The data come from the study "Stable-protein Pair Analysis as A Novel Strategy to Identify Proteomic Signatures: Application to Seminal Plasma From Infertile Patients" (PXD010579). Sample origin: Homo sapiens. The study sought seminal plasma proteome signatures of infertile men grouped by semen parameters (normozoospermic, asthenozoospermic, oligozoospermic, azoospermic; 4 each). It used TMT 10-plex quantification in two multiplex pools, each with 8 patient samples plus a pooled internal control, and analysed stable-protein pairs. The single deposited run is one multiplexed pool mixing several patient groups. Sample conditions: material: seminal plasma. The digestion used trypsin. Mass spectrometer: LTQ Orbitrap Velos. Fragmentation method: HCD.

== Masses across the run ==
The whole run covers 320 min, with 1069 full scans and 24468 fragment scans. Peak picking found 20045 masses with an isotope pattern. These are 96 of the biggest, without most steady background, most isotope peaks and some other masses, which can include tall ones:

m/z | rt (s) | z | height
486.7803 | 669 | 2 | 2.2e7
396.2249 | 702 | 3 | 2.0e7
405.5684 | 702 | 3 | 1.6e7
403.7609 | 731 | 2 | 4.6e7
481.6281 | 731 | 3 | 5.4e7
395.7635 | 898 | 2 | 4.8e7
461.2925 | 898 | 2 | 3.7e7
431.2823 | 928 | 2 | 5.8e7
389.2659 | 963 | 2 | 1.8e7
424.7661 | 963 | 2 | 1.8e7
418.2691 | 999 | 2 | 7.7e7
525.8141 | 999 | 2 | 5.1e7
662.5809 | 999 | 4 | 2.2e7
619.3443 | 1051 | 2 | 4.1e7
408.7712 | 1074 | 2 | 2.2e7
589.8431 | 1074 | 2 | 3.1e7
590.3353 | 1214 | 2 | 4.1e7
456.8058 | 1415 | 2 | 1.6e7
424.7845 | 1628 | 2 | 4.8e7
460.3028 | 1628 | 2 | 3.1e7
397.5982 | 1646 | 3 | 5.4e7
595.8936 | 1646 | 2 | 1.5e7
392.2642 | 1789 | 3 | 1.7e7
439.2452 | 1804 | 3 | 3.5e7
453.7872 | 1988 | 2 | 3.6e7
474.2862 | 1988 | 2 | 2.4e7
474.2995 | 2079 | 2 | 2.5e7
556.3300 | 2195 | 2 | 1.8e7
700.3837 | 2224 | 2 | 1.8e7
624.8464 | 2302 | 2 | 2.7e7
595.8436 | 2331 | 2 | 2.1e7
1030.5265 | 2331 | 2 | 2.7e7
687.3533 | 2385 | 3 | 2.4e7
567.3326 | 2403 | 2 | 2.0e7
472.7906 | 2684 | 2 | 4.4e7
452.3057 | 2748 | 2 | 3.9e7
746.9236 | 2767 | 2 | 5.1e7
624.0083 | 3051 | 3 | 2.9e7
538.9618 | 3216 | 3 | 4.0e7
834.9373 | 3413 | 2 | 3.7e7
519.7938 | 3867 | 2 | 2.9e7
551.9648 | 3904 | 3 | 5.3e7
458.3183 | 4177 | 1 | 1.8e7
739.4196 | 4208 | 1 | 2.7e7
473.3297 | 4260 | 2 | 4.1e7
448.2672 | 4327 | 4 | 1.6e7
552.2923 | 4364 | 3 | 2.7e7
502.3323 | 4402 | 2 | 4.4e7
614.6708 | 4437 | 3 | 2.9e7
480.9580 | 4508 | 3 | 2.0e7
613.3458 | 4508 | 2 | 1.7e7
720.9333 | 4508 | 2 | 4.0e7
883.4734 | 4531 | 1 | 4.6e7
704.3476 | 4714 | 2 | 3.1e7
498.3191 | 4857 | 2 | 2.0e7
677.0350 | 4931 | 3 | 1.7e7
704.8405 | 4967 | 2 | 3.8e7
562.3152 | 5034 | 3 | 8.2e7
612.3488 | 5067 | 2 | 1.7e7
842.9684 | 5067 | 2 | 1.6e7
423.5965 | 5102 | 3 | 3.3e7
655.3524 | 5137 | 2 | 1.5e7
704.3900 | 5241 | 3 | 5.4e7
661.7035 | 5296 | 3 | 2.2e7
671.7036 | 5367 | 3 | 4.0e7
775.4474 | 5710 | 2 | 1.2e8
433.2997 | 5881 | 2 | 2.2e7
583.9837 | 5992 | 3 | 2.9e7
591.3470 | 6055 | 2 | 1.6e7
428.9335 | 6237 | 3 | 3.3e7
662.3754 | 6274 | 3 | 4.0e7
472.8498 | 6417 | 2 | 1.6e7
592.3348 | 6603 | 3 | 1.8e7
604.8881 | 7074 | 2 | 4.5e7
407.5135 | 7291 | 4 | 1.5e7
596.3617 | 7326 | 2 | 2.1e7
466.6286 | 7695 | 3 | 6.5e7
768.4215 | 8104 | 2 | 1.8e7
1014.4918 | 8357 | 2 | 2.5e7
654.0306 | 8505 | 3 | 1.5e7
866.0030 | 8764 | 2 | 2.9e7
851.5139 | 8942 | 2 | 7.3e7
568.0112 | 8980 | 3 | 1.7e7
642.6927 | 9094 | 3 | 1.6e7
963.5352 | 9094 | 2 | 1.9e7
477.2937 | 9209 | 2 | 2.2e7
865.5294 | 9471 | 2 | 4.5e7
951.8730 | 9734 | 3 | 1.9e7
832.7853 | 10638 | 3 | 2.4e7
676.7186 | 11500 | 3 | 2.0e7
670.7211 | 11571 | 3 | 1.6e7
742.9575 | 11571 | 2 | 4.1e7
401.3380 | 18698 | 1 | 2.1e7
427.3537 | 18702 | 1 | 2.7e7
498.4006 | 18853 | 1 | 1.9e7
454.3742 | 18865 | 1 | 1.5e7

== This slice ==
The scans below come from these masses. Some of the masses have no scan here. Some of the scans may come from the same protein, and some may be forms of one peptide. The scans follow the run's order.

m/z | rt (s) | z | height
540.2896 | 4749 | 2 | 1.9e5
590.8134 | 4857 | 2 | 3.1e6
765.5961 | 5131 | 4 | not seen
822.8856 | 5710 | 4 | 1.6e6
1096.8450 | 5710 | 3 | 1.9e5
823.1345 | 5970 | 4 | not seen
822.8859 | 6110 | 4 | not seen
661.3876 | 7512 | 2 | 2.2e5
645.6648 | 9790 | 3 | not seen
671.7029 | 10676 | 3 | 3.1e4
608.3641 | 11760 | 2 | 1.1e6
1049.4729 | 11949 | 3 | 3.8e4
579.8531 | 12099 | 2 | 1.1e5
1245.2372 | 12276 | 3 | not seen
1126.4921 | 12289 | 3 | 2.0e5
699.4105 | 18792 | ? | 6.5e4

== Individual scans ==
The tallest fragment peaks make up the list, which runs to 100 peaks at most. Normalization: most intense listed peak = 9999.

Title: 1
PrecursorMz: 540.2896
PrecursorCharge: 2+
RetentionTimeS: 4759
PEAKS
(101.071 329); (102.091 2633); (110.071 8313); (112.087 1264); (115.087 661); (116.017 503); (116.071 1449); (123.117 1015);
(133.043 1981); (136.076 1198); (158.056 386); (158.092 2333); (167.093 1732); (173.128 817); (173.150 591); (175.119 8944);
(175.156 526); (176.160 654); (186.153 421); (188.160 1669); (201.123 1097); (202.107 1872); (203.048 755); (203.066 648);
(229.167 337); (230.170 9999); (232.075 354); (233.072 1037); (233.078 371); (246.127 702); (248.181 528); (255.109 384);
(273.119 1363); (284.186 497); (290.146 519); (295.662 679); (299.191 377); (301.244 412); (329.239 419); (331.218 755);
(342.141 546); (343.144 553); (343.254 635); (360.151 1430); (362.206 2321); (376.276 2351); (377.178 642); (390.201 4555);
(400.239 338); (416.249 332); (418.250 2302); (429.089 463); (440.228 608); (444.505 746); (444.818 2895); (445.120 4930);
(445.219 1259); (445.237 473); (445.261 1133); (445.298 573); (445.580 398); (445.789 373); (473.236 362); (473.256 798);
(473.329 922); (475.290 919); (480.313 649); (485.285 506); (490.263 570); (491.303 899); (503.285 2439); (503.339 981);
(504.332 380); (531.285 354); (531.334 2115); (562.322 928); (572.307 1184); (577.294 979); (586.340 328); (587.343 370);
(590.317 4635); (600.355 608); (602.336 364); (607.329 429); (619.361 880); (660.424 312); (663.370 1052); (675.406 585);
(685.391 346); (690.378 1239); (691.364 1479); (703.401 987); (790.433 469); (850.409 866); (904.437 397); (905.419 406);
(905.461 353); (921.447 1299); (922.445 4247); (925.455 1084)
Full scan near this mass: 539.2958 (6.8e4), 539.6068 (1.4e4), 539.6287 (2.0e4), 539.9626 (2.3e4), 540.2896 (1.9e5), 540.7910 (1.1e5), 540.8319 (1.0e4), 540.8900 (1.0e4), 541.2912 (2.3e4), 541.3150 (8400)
Peak identities: y1 +R 175.12 | y2 +D 290.15 | y3 +S 377.18 | y4 +L 490.26 | y5 +S 577.29 | y6 +L 690.38 | b1 +[TMT6plex]-C[Carbamidomethyl] 390.20 | b2 +L 503.29 | b3 +S 590.32 | b4 +L 703.40 | b5 +S 790.43 | b6 +D 905.46 | y1-17 158.09 | y2-17 273.12 | y3-17 360.15 | y4-17 473.24 | b3-18 572.31 | b4-18 685.39 | a1 362.21 | a2 475.29 | a3 562.32 | a4 675.41 | precursor-18^2 531.29 | imm. R-17 112.09 | imm. C(cam) 133.04 | cleaved tag 230.17
ID: [TMT6plex]-C[Carbamidomethyl]LSLSDR
P(correct): 99%
Other contenders: none close
Source protein: Mucin-6 (MUC6, Q6W4X9)

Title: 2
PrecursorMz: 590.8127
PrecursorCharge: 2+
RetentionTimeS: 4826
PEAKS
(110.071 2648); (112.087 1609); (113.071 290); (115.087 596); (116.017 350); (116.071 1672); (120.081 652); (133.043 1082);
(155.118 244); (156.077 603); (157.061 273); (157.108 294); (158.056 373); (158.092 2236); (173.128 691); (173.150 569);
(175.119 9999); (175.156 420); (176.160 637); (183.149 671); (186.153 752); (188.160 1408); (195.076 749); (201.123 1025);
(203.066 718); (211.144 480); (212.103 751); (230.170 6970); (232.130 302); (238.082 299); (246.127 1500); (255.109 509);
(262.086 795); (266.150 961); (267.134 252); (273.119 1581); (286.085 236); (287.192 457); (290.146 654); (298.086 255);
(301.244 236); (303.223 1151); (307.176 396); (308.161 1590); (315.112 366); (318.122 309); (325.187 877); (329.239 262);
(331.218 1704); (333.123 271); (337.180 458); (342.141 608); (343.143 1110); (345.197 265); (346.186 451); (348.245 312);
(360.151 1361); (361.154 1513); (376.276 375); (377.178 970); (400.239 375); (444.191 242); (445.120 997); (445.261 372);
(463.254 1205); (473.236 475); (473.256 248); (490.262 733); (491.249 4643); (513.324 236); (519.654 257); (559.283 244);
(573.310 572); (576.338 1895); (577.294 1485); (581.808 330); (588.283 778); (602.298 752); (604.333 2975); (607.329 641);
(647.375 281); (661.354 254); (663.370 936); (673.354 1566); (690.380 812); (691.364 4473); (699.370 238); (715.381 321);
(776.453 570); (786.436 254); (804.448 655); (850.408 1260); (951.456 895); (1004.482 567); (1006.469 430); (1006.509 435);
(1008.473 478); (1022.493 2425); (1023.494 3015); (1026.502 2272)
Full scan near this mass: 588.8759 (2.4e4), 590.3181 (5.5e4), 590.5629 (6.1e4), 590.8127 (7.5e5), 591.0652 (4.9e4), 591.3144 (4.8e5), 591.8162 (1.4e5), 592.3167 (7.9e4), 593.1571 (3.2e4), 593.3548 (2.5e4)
Compared with scan 1, the neutral mass is about 101.05 Da heavier. Recurring here: scan 1's y1, y2, y3, y4, y5 and y6. Shifted by that mass: scan 1's b1 to 491.25 (b2 here), b2 to 604.33 (b3 here), b3 to 691.36 (b4 here), b4 to 804.45 (b5 here), b6 to 1006.51 (b7 here).
Peak identities: y1 +R 175.12 | y2 +D 290.15 | y3 +S 377.18 | y4 +L 490.26 | y5 +S 577.29 | y6 +L 690.38 | y7 +C[Carbamidomethyl] 850.41 | b1 +[TMT6plex]-T 331.22 | b2 +C[Carbamidomethyl] 491.25 | b3 +L 604.33 | b4 +S 691.36 | b5 +L 804.45 | b7 +SD 1006.51 | y1-18 157.11 | y1-17 158.09 | y2-17 273.12 | y3-17 360.15 | y5-18 559.28 | y6-17^2 337.18 | b2-18 473.24 | b4-18 673.35 | b5-18 786.44 | a1 303.22 | a2 463.25 | a3 576.34 | a4 663.37 | a5 776.45 | precursor-18^2 581.81 | int. LS-28 173.13 | int. LS 201.12 | int. SD 203.07 | int. C[Carbamidomethyl]LS-18 343.14 | int. C[Carbamidomethyl]LS 361.15 | imm. R-17 112.09 | imm. C(cam) 133.04 | cleaved tag 230.17
ID: [TMT6plex]-TC[Carbamidomethyl]LSLSDR
P(correct): 99%
Other contenders: none close
Source protein: Mucin-6 (MUC6, Q6W4X9)

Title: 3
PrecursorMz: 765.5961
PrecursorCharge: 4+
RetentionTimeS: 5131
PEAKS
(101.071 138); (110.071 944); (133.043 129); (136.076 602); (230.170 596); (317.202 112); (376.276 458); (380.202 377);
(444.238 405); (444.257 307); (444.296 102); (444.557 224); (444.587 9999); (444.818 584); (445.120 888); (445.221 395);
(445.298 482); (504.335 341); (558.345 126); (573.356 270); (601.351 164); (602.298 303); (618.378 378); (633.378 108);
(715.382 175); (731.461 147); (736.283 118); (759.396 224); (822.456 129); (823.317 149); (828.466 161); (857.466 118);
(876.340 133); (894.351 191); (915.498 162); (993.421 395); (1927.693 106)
Peak identities: y1 +K[TMT6plex] 376.28 | y2 +Q 504.34 | y3 +N 618.38 | y4 +L 731.46 | b6 736.28 | b7 +S 823.32 | b8 +A 894.35 | b9 +V 993.42 | y3-17 601.35 | b8-18 876.34 | imm. Q 101.07 | imm. H 110.07 | imm. C(cam) 133.04 | imm. Y 136.08 | cleaved tag 230.17
ID: ATEC[Carbamidomethyl]HHSAVPVDGC[Carbamidomethyl]NC[Carbamidomethyl]PDGTYLNQK[TMT6plex]
P(correct): 90%
Other contenders: none close
Source protein: Mucin-6 (MUC6, Q6W4X9)

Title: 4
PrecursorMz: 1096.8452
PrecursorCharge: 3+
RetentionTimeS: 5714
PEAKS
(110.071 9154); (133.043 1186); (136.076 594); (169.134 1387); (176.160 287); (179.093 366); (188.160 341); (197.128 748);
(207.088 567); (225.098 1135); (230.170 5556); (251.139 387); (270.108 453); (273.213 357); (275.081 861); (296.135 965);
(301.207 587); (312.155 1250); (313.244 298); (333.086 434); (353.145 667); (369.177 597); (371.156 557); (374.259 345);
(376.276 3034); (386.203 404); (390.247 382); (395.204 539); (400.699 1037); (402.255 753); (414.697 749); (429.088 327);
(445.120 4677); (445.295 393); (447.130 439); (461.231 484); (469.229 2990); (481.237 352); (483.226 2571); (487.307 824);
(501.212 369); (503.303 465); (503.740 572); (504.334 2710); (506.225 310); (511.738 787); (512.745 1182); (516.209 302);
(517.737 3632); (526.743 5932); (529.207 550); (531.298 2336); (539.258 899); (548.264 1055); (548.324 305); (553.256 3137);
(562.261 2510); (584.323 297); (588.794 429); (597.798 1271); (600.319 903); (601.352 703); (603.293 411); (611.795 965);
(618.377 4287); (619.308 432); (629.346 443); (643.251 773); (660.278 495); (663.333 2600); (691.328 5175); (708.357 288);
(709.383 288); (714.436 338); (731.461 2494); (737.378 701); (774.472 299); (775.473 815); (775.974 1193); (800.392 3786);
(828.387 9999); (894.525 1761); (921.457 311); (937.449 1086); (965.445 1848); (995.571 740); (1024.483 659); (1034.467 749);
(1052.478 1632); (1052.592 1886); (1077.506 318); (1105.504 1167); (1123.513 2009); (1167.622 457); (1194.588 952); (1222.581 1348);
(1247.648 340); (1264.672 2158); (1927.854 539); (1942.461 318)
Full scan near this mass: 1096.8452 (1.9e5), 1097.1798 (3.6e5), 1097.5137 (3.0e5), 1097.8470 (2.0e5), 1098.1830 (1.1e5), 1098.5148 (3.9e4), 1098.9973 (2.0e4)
Relative to scan 3, the neutral mass is about 229.16 Da heavier. Recurring here: scan 3's y1, y2, y3 and y4. Moved by the same mass: scan 3's b6 to 965.45, b7 to 1052.48, b8 to 1123.51, b9 to 1222.58.
Peak identities: y1 +K[TMT6plex] 376.28 | y2 +Q 504.33 | y3 +N 618.38 | y4 +L 731.46 | y5 +Y 894.53 | y6 +T 995.57 | y7 +G 1052.59 | y8 +D 1167.62 | y9 +P 1264.67 | b1 +[TMT6plex]-A 301.21 | b2 +T 402.26 | b3 +E 531.30 | b4 +C[Carbamidomethyl] 691.33 | b5 +H 828.39 | b5^2 414.70 | b6 +H 965.45 | b6^2 483.23 | b7 +S 1052.48 | b7^2 526.74 | b8 +A 1123.51 | b8^2 562.26 | b9 +V 1222.58 | b9^2 611.80 | y2-17 487.31 | y3-17 601.35 | y4-17 714.44 | y9-17 1247.65 | b7-18 1034.47 | b7-18^2 517.74 | b8-18 1105.50 | b8-18^2 553.26 | a1 273.21 | a2 374.26 | a3 503.30 | a4 663.33 | a5 800.39 | a6 937.45 | a7 1024.48 | a9 1194.59 | int. VP-28 169.13 | int. VP 197.13 | int. HS-18 207.09 | int. HS 225.10 | int. PDG 270.11 | int. C[Carbamidomethyl]N 275.08 | int. HSA 296.14 | int. PVD 312.16 | int. DGC[Carbamidomethyl] 333.09 | int. PVDG 369.18 | int. PDGT 371.16 | int. HSAV 395.20 | int. DGC[Carbamidomethyl]N 447.13 | int. PVDGC[Carbamidomethyl] 529.21 | int. PVDGC[Carbamidomethyl]N 643.25 | imm. H 110.07 | imm. C(cam) 133.04 | imm. Y 136.08 | cleaved tag 230.17
ID: [TMT6plex]-ATEC[Carbamidomethyl]HHSAVPVDGC[Carbamidomethyl]NC[Carbamidomethyl]PDGTYLNQK[TMT6plex]
P(correct): 99%
Other contenders: none close
Source protein: Mucin-6 (MUC6, Q6W4X9)

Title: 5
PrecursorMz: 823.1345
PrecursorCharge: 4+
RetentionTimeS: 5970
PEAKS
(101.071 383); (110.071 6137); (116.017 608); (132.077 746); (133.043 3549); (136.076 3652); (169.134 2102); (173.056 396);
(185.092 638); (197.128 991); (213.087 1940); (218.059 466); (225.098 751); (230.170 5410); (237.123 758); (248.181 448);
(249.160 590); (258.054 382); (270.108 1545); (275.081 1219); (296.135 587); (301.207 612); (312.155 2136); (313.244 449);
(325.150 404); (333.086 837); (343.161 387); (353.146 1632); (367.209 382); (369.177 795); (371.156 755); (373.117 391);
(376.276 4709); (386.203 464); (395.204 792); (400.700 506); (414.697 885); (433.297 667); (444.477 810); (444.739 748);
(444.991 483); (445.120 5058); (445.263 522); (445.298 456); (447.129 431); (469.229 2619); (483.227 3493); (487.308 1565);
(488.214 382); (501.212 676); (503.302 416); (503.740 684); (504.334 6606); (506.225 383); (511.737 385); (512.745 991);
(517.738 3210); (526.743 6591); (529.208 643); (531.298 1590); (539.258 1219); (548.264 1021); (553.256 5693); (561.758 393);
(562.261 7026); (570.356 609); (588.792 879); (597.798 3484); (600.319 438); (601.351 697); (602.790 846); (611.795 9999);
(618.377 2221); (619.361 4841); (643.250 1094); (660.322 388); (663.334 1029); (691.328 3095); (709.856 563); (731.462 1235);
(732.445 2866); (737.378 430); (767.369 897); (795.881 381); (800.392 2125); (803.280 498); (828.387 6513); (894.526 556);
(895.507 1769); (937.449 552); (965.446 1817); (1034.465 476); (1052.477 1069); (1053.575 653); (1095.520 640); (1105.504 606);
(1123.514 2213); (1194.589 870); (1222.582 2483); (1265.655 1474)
Relative to scan 4, this peptide measures about 1.00 Da heavier. Recurring here: scan 4's b7, b7^2, b8, b8^2, b9, b9^2, y1 and y2. Shifted by that mass: that scan's y3 to 619.36, y4 to 732.45, y5 to 895.51, y7 to 1053.58, y9 to 1265.66.
Peak identities: y1 +K[TMT6plex] 376.28 | y2 +Q 504.33 | y3 +N[Deamidated] 619.36 | y4 +L 732.45 | y5 +Y 895.51 | y7 +GT 1053.58 | y9 +PD 1265.66 | y16^2 1034.47 | b1 +[TMT6plex]-A 301.21 | b3 +TE 531.30 | b4 +C[Carbamidomethyl] 691.33 | b5 +H 828.39 | b5^2 414.70 | b6 +H 965.45 | b6^2 483.23 | b7 +S 1052.48 | b7^2 526.74 | b8 +A 1123.51 | b8^2 562.26 | b9 +V 1222.58 | b9^2 611.80 | b10^2 +P 660.32 | b11^2 +V 709.86 | b12^2 +D 767.37 | b13^2 +G 795.88 | y2-17 487.31 | y3-18 601.35 | b7-18^2 517.74 | b8-18 1105.50 | b8-18^2 553.26 | b9-18^2 602.79 | a3 503.30 | a4 663.33 | a5 800.39 | a6 937.45 | a8 1095.52 | a9 1194.59 | int. VP-28 169.13 | int. DG 173.06 | int. PD-28 185.09 | int. VP 197.13 | int. PD 213.09 | int. GC[Carbamidomethyl] 218.06 | int. HS 225.10 | int. PDG 270.11 | int. C[Carbamidomethyl]N 275.08 | int. HSA 296.14 | int. PVD 312.16 | int. DGC[Carbamidomethyl] 333.09 | int. PVDG 369.18 | int. PDGT 371.16 | int. C[Carbamidomethyl]PD 373.12 | int. HSAV 395.20 | int. DGC[Carbamidomethyl]N 447.13 | int. PVDGC[Carbamidomethyl] 529.21 | int. PVDGC[Carbamidomethyl]N 643.25 | imm. Q 101.07 | imm. H 110.07 | imm. C(cam) 133.04 | imm. Y 136.08 | cleaved tag 230.17
ID: [TMT6plex]-ATEC[Carbamidomethyl]HHSAVPVDGC[Carbamidomethyl]NC[Carbamidomethyl]PDGTYLN[Deamidated]QK[TMT6plex]
P(correct): 95%
Other contenders: none close
Source protein: Mucin-6 (MUC6, Q6W4X9)

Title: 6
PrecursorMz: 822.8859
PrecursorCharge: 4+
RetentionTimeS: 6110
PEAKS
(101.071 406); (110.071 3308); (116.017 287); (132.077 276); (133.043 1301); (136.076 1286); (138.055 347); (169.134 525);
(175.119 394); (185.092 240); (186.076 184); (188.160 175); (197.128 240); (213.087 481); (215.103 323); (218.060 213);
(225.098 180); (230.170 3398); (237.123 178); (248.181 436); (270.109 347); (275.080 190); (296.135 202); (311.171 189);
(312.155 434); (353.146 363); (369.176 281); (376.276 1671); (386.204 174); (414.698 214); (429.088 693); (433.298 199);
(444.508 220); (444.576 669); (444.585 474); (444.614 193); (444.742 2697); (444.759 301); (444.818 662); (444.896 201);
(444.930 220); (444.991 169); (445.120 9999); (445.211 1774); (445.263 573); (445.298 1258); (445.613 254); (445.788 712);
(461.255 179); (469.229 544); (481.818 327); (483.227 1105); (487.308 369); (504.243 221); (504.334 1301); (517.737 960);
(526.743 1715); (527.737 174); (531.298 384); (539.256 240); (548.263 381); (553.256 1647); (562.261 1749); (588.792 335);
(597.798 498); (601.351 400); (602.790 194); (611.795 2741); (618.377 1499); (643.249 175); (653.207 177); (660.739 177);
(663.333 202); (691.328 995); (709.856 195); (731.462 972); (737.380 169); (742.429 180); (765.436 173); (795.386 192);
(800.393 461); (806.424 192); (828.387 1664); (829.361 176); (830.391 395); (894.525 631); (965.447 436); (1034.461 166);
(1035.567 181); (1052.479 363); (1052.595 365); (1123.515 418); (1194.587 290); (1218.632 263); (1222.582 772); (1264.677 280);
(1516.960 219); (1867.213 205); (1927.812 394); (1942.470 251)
The same neutral mass as scan 4, at another charge, but 7 min later. Recurring here: that scan's b9^2, y1, y2, y3, y4, y5, y7 and y9.
Peak identities: y1 +K[TMT6plex] 376.28 | y2 +Q 504.33 | y3 +N 618.38 | y4 +L 731.46 | y5 +Y 894.53 | y7 +GT 1052.60 | y9 +PD 1264.68 | b3 +[TMT6plex]-ATE 531.30 | b4 +C[Carbamidomethyl] 691.33 | b5 +H 828.39 | b5^2 414.70 | b6 +H 965.45 | b6^2 483.23 | b7 +S 1052.48 | b7^2 526.74 | b8 +A 1123.52 | b8^2 562.26 | b9 +V 1222.58 | b9^2 611.80 | b11^2 +PV 709.86 | y2-17 487.31 | y3-17 601.35 | y7-17 1035.57 | b7-18 1034.46 | b7-18^2 517.74 | b8-18^2 553.26 | b9-18^2 602.79 | a4 663.33 | a5 800.39 | a9 1194.59 | int. VP-28 169.13 | int. PD-28 185.09 | int. VP 197.13 | int. PD 213.09 | int. VD 215.10 | int. GC[Carbamidomethyl] 218.06 | int. HS 225.10 | int. PDG 270.11 | int. C[Carbamidomethyl]N 275.08 | int. HSA 296.14 | int. PVD 312.16 | int. PVDG 369.18 | int. PVDGC[Carbamidomethyl]N 643.25 | imm. Q 101.07 | imm. H 110.07 | imm. C(cam) 133.04 | imm. Y 136.08 | cleaved tag 230.17
ID: [TMT6plex]-ATEC[Carbamidomethyl]HHSAVPVDGC[Carbamidomethyl]NC[Carbamidomethyl]PDGTYLNQK[TMT6plex]
P(correct): 99%
Other contenders: none close
Source protein: Mucin-6 (MUC6, Q6W4X9)

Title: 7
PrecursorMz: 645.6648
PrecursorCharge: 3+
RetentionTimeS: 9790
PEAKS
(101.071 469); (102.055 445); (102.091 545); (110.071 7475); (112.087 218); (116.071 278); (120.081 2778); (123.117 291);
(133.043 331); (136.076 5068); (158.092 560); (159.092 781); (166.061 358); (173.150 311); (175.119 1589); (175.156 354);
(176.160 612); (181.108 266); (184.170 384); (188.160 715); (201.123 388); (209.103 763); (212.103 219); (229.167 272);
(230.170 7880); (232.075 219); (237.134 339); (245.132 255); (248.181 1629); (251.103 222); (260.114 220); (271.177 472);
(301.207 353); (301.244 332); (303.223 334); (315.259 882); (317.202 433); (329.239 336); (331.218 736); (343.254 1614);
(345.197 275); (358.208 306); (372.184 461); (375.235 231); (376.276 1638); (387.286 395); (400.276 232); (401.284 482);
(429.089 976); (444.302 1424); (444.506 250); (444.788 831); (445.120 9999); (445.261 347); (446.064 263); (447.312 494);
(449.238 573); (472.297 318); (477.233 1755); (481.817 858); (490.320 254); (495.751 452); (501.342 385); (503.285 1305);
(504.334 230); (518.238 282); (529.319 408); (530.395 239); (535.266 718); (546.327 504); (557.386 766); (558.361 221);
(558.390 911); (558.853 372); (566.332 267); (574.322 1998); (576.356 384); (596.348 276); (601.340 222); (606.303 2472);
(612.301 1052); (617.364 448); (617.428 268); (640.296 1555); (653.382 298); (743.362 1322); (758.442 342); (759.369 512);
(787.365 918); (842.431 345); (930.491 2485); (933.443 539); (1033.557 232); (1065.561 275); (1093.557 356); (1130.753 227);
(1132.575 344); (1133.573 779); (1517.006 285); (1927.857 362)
Peak identities: y1 +R 175.12 | y3 +SL 375.24 | y4 +C[Carbamidomethyl] 535.27 | y5 +A 606.30 | y6 +H 743.36 | y6^2 372.18 | y7 +V 842.43 | b1 +[TMT6plex]-I 343.25 | b2 +C[Carbamidomethyl] 503.29 | b3 +A 574.32 | b5 +AL 758.44 | b7 +GD 930.49 | b8 +Y 1093.56 | y1-17 158.09 | y2-17 271.18 | y3-17 358.21 | y4-17 518.24 | a1 315.26 | a3 546.33 | a8 1065.56 | imm. H 110.07 | imm. R-17 112.09 | imm. C(cam) 133.04 | imm. Y 136.08 | cleaved tag 230.17
ID: [TMT6plex]-IC[Carbamidomethyl]AALGDYVHAC[Carbamidomethyl]SLR
P(correct): 99%
Other contenders: none close
Source protein: Mucin-6 (MUC6, Q6W4X9)

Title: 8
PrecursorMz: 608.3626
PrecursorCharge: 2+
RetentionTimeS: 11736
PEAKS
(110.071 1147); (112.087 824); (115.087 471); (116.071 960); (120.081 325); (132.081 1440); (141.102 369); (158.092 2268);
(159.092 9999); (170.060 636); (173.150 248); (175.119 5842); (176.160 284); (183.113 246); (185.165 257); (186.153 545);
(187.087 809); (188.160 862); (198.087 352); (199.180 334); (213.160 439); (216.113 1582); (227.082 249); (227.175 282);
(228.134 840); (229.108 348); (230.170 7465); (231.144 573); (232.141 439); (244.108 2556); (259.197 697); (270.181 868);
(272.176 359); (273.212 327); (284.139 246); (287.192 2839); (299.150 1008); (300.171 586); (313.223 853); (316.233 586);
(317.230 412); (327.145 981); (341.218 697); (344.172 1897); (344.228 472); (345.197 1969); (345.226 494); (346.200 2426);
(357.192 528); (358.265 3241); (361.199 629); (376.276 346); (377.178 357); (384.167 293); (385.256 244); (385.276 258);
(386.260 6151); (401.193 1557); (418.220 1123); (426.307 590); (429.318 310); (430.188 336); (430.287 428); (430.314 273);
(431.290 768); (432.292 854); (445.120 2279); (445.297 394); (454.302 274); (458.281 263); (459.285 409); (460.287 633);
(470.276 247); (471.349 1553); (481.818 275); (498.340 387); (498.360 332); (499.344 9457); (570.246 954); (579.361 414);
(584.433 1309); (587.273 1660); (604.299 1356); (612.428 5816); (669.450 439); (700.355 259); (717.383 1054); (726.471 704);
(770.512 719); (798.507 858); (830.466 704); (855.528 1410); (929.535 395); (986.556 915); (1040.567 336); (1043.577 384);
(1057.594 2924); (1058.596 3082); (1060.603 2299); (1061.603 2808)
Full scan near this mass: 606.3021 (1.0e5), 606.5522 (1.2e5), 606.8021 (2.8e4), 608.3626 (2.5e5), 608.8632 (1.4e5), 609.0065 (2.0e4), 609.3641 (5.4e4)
Peak identities: y1 +R 175.12 | y2 +W 361.20 | y3 +G 418.22 | y4 +W 604.30 | y5 +L 717.38 | y6 +L 830.47 | y7 +V 929.54 | b1 +[TMT6plex]-G 287.19 | b2 +V 386.26 | b3 +L 499.34 | b4 +L 612.43 | b5 +W 798.51 | b6 +G 855.53 | y1-17 158.09 | y2-17 344.17 | y3-17 401.19 | y4-17 587.27 | y5-17 700.36 | a1 259.20 | a2 358.27 | a3 471.35 | a4 584.43 | a5 770.51 | int. VL-28 185.17 | int. LL-28 199.18 | int. VL 213.16 | int. WG-28 216.11 | int. LL 227.18 | int. WG 244.11 | int. LW-28 272.18 | int. LW 300.17 | int. LWG 357.19 | int. WGW 430.19 | int. LLWG 470.28 | imm. R-17 112.09 | imm. W 159.09 | cleaved tag 230.17
ID: [TMT6plex]-GVLLWGWR
P(correct): 99%
Other contenders: none close
Source protein: Mucin-6 (MUC6, Q6W4X9)

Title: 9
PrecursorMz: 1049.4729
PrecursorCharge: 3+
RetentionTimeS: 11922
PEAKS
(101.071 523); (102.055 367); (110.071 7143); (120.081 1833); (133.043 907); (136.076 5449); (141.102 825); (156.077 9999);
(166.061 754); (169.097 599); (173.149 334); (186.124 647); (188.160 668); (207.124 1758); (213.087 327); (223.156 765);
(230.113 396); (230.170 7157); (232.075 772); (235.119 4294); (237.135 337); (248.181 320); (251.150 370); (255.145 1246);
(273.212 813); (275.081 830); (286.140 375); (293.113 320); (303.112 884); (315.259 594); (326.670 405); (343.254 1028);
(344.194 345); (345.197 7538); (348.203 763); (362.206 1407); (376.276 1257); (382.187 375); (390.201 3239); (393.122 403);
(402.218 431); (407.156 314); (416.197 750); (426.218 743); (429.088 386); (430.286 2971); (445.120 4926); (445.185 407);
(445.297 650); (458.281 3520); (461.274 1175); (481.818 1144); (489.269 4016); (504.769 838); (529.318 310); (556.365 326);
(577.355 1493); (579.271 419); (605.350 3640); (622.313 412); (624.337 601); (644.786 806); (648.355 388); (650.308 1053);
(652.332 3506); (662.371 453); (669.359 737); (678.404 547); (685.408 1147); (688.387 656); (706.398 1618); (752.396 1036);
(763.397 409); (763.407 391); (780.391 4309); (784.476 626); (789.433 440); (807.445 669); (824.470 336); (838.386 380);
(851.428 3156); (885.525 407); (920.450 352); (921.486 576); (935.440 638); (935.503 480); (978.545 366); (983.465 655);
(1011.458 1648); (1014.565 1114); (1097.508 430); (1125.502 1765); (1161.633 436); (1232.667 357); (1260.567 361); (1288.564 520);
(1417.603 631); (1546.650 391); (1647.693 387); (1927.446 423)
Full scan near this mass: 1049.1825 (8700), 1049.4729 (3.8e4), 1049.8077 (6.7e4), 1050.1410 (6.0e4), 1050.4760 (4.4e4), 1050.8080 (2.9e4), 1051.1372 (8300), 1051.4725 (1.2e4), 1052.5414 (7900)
Peak identities: y1 +H 156.08 | y2 +V 255.15 | b1 +[TMT6plex]-C[Carbamidomethyl] 390.20 | b2 +V 489.27 | b3 +Y 652.33 | b4 +Q 780.39 | b5 +A 851.43 | b6 +C[Carbamidomethyl] 1011.46 | b7 +N 1125.50 | b8 +Y 1288.56 | b9 +E 1417.60 | b10 +E 1546.65 | b11 +T 1647.69 | y2-18 237.14 | a1 362.21 | a2 461.27 | a3 624.34 | a4 752.40 | a6 983.47 | a7 1097.51 | a8 1260.57 | int. LGD 286.14 | int. C[Carbamidomethyl]AA 303.11 | int. PHI 348.20 | int. FPH 382.19 | int. NYE 407.16 | int. IC[Carbamidomethyl]AA 416.20 | int. PHIC[Carbamidomethyl]A 579.27 | int. PHIC[Carbamidomethyl]AA 650.31 | imm. Q 101.07 | imm. E 102.06 | imm. H 110.07 | imm. F 120.08 | imm. C(cam) 133.04 | imm. Y 136.08 | cleaved tag 230.17
ID: [TMT6plex]-C[Carbamidomethyl]VYQAC[Carbamidomethyl]NYEETFPHIC[Carbamidomethyl]AALGDYVH
P(correct): 99%
Other contenders: none close
Source protein: Mucin-6 (MUC6, Q6W4X9)

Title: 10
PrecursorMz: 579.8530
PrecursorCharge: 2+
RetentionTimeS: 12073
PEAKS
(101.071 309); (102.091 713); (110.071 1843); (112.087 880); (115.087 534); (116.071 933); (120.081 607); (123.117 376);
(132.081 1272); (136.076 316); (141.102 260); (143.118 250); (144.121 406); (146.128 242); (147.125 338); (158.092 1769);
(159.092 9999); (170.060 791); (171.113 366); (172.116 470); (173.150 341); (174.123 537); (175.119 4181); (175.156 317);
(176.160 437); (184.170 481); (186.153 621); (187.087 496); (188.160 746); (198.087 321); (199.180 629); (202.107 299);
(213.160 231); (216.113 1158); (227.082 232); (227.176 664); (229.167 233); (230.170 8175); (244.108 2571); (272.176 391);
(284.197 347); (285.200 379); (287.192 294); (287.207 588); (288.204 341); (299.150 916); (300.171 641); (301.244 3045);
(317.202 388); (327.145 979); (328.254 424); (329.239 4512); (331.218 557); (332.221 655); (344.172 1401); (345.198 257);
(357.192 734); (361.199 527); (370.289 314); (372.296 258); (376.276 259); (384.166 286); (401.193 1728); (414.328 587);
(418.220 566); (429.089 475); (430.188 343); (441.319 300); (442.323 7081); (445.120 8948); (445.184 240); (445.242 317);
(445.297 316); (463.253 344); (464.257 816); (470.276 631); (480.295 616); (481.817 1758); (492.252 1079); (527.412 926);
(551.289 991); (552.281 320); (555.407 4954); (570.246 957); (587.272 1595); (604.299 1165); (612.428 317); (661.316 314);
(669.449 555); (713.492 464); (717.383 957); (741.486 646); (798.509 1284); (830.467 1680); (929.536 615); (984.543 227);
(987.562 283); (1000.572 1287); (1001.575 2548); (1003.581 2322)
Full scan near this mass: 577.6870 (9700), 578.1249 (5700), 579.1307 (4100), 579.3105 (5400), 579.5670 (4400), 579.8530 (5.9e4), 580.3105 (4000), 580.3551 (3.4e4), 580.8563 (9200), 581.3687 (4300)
Compared with scan 8, this peptide measures about 57.02 Da lighter. The peaks in common include scan 8's y1, y2, y3, y4, y5 and y6. Shifted by that mass: that scan's b2 to 329.24 (b1 here), b3 to 442.32 (b2 here), b4 to 555.41 (b3 here), b5 to 741.49 (b4 here), b6 to 798.51 (b5 here).
Peak identities: y1 +R 175.12 | y2 +W 361.20 | y3 +G 418.22 | y4 +W 604.30 | y5 +L 717.38 | y6 +L 830.47 | b1 +[TMT6plex]-V 329.24 | b2 +L 442.32 | b3 +L 555.41 | b4 +W 741.49 | b5 +G 798.51 | y1-17 158.09 | y2-17 344.17 | y3-17 401.19 | y4-17 587.27 | a1 301.24 | a2 414.33 | a3 527.41 | a4 713.49 | int. LL-28 199.18 | int. WG-28 216.11 | int. LL 227.18 | int. WG 244.11 | int. LW-28 272.18 | int. LW 300.17 | int. LWG 357.19 | int. WGW 430.19 | int. LLWG 470.28 | imm. R-17 112.09 | imm. W 159.09 | cleaved tag 230.17
ID: [TMT6plex]-VLLWGWR
P(correct): 99%
Other contenders: none close
Source protein: Mucin-6 (MUC6, Q6W4X9)

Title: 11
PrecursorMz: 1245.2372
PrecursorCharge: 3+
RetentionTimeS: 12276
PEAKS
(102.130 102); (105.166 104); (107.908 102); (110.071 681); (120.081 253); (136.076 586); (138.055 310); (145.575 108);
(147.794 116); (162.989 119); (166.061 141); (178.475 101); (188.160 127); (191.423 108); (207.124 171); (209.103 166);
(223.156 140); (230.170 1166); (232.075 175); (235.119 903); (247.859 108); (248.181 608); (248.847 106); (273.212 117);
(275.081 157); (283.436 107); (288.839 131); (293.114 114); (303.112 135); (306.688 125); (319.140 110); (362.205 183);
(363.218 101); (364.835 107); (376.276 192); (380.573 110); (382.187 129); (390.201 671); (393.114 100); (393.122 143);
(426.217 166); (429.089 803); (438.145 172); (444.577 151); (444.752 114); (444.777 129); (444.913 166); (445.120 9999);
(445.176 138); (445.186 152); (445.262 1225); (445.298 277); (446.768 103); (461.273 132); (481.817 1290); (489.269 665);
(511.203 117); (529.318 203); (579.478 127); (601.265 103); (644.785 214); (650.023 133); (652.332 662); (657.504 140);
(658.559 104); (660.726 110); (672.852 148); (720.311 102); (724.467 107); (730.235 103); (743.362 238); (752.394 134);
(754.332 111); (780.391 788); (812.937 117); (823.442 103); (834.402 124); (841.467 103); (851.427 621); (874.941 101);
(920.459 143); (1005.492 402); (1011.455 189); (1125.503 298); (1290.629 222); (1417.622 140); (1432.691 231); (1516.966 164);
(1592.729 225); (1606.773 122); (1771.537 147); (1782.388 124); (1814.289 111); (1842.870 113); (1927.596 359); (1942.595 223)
Compared with scan 9, the neutral mass is about 587.29 Da heavier. The peaks in common include scan 9's b1, b2, b3, b4, b5, b6 and b7. Shifted by that mass: that scan's y1 to 743.36 (y6 here).
Peak identities: y6 743.36 | y8 +YV 1005.49 | y11 +LGD 1290.63 | y13 +AA 1432.69 | y14 +C[Carbamidomethyl] 1592.73 | y16 +HI 1842.87 | b1 +[TMT6plex]-C[Carbamidomethyl] 390.20 | b2 +V 489.27 | b3 +Y 652.33 | b4 +Q 780.39 | b5 +A 851.43 | b6 +C[Carbamidomethyl] 1011.46 | b7 +N 1125.50 | b5-17 834.40 | a1 362.21 | a2 461.27 | a4 752.39 | int. C[Carbamidomethyl]AA 303.11 | int. FPH 382.19 | int. C[Carbamidomethyl]NY 438.15 | imm. H 110.07 | imm. F 120.08 | imm. Y 136.08 | cleaved tag 230.17
ID: [TMT6plex]-C[Carbamidomethyl]VYQAC[Carbamidomethyl]NYEETFPHIC[Carbamidomethyl]AALGDYVHAC[Carbamidomethyl]SLR
P(correct): 99%
Other contenders: none close
Source protein: Mucin-6 (MUC6, Q6W4X9)

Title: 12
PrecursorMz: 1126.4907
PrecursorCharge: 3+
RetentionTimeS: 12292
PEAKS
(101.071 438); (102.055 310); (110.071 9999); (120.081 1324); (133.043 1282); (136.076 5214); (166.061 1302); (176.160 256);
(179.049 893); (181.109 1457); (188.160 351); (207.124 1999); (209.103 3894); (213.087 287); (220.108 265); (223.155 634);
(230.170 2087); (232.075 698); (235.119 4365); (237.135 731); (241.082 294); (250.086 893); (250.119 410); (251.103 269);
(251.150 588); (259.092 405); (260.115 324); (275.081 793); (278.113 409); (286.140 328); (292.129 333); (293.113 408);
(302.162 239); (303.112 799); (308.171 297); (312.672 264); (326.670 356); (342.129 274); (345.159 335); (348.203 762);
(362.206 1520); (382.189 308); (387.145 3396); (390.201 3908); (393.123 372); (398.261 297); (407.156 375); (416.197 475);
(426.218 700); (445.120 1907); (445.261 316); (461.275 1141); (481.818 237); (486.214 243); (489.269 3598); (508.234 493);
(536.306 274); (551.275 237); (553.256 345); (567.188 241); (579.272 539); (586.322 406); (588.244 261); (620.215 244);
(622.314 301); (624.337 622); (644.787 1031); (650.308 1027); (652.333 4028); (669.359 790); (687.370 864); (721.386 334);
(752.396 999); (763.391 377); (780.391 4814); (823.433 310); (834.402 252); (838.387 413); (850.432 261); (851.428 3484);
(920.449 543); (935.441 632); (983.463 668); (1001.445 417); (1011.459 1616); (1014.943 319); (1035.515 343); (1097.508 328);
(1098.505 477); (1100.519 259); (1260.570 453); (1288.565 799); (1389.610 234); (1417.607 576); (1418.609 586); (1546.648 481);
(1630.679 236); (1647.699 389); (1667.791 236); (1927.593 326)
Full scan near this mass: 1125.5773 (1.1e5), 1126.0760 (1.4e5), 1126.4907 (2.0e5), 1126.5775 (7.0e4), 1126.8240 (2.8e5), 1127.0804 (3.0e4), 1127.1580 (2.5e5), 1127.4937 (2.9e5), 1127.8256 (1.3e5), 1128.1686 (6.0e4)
Relative to scan 9, the neutral mass is about 231.05 Da heavier. Recurring here: scan 9's b3, b4, b5, b6, b8, b9, b10 and b11.
Peak identities: y1 +C[Carbamidomethyl] 179.05 | y2 +A 250.09 | y3 +H 387.15 | y4 +V 486.21 | b1 +[TMT6plex]-C[Carbamidomethyl] 390.20 | b2 +V 489.27 | b3 +Y 652.33 | b4 +Q 780.39 | b5 +A 851.43 | b6 +C[Carbamidomethyl] 1011.46 | b8 +NY 1288.57 | b9 +E 1417.61 | b10 +E 1546.65 | b11 +T 1647.70 | b14^2 +FPH 1014.94 | y2-18 232.08 | b5-17 834.40 | b11-17 1630.68 | a1 362.21 | a2 461.28 | a3 624.34 | a4 752.40 | a5 823.43 | a6 983.46 | a8 1260.57 | a9 1389.61 | int. HA-28 181.11 | int. PH-28 207.12 | int. HA 209.10 | int. HI-28 223.16 | int. PH 235.12 | int. VH 237.14 | int. EE-18 241.08 | int. NY-28 250.12 | int. HI 251.15 | int. EE 259.09 | int. C[Carbamidomethyl]N 275.08 | int. NY 278.11 | int. LGD 286.14 | int. YQ 292.13 | int. YE 293.11 | int. C[Carbamidomethyl]AA 303.11 | int. VHA 308.17 | int. IC[Carbamidomethyl]A 345.16 | int. PHI 348.20 | int. FPH 382.19 | int. NYE 407.16 | int. IC[Carbamidomethyl]AA 416.20 | int. PHIC[Carbamidomethyl] 508.23 | int. C[Carbamidomethyl]NYE 567.19 | int. PHIC[Carbamidomethyl]A 579.27 | int. PHIC[Carbamidomethyl]AA 650.31 | imm. Q 101.07 | imm. E 102.06 | imm. H 110.07 | imm. F 120.08 | imm. C(cam) 133.04 | imm. Y 136.08 | cleaved tag 230.17 | b9 M+1 1418.61
ID: [TMT6plex]-C[Carbamidomethyl]VYQAC[Carbamidomethyl]NYEETFPHIC[Carbamidomethyl]AALGDYVHAC[Carbamidomethyl]
P(correct): 99%
Other contenders: none close
Source protein: Mucin-6 (MUC6, Q6W4X9)

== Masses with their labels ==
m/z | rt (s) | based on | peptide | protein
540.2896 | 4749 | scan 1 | [TMT6plex]-C[Carbamidomethyl]LSLSDR | MUC6
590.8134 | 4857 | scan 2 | [TMT6plex]-TC[Carbamidomethyl]LSLSDR | MUC6
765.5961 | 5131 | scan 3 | ATEC[Carbamidomethyl]HHSAVPVDGC[Carbamidomethyl]NC[Carbamidomethyl]PDGTYLNQK[TMT6plex] | MUC6
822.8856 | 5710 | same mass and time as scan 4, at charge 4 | [TMT6plex]-ATEC[Carbamidomethyl]HHSAVPVDGC[Carbamidomethyl]NC[Carbamidomethyl]PDGTYLNQK[TMT6plex] | MUC6
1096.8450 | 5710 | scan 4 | [TMT6plex]-ATEC[Carbamidomethyl]HHSAVPVDGC[Carbamidomethyl]NC[Carbamidomethyl]PDGTYLNQK[TMT6plex] | MUC6
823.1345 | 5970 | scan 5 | [TMT6plex]-ATEC[Carbamidomethyl]HHSAVPVDGC[Carbamidomethyl]NC[Carbamidomethyl]PDGTYLN[Deamidated]QK[TMT6plex] | MUC6
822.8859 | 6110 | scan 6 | [TMT6plex]-ATEC[Carbamidomethyl]HHSAVPVDGC[Carbamidomethyl]NC[Carbamidomethyl]PDGTYLNQK[TMT6plex] | MUC6
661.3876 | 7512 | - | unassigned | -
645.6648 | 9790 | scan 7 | [TMT6plex]-IC[Carbamidomethyl]AALGDYVHAC[Carbamidomethyl]SLR | MUC6
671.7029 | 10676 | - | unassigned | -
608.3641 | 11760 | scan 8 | [TMT6plex]-GVLLWGWR | MUC6
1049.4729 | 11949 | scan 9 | [TMT6plex]-C[Carbamidomethyl]VYQAC[Carbamidomethyl]NYEETFPHIC[Carbamidomethyl]AALGDYVH | MUC6
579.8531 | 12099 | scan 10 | [TMT6plex]-VLLWGWR | MUC6
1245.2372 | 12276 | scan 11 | [TMT6plex]-C[Carbamidomethyl]VYQAC[Carbamidomethyl]NYEETFPHIC[Carbamidomethyl]AALGDYVHAC[Carbamidomethyl]SLR | MUC6
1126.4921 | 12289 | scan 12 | [TMT6plex]-C[Carbamidomethyl]VYQAC[Carbamidomethyl]NYEETFPHIC[Carbamidomethyl]AALGDYVHAC[Carbamidomethyl] | MUC6
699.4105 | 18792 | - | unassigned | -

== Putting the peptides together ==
- Scans 1, 2, 3, 4, 5, 6, 7, 8, 9, 10, 11 and 12: 9 peptides of Mucin-6 (MUC6, Q6W4X9). These scans cover residues 618-654 and 680-712 of its 2439 residues.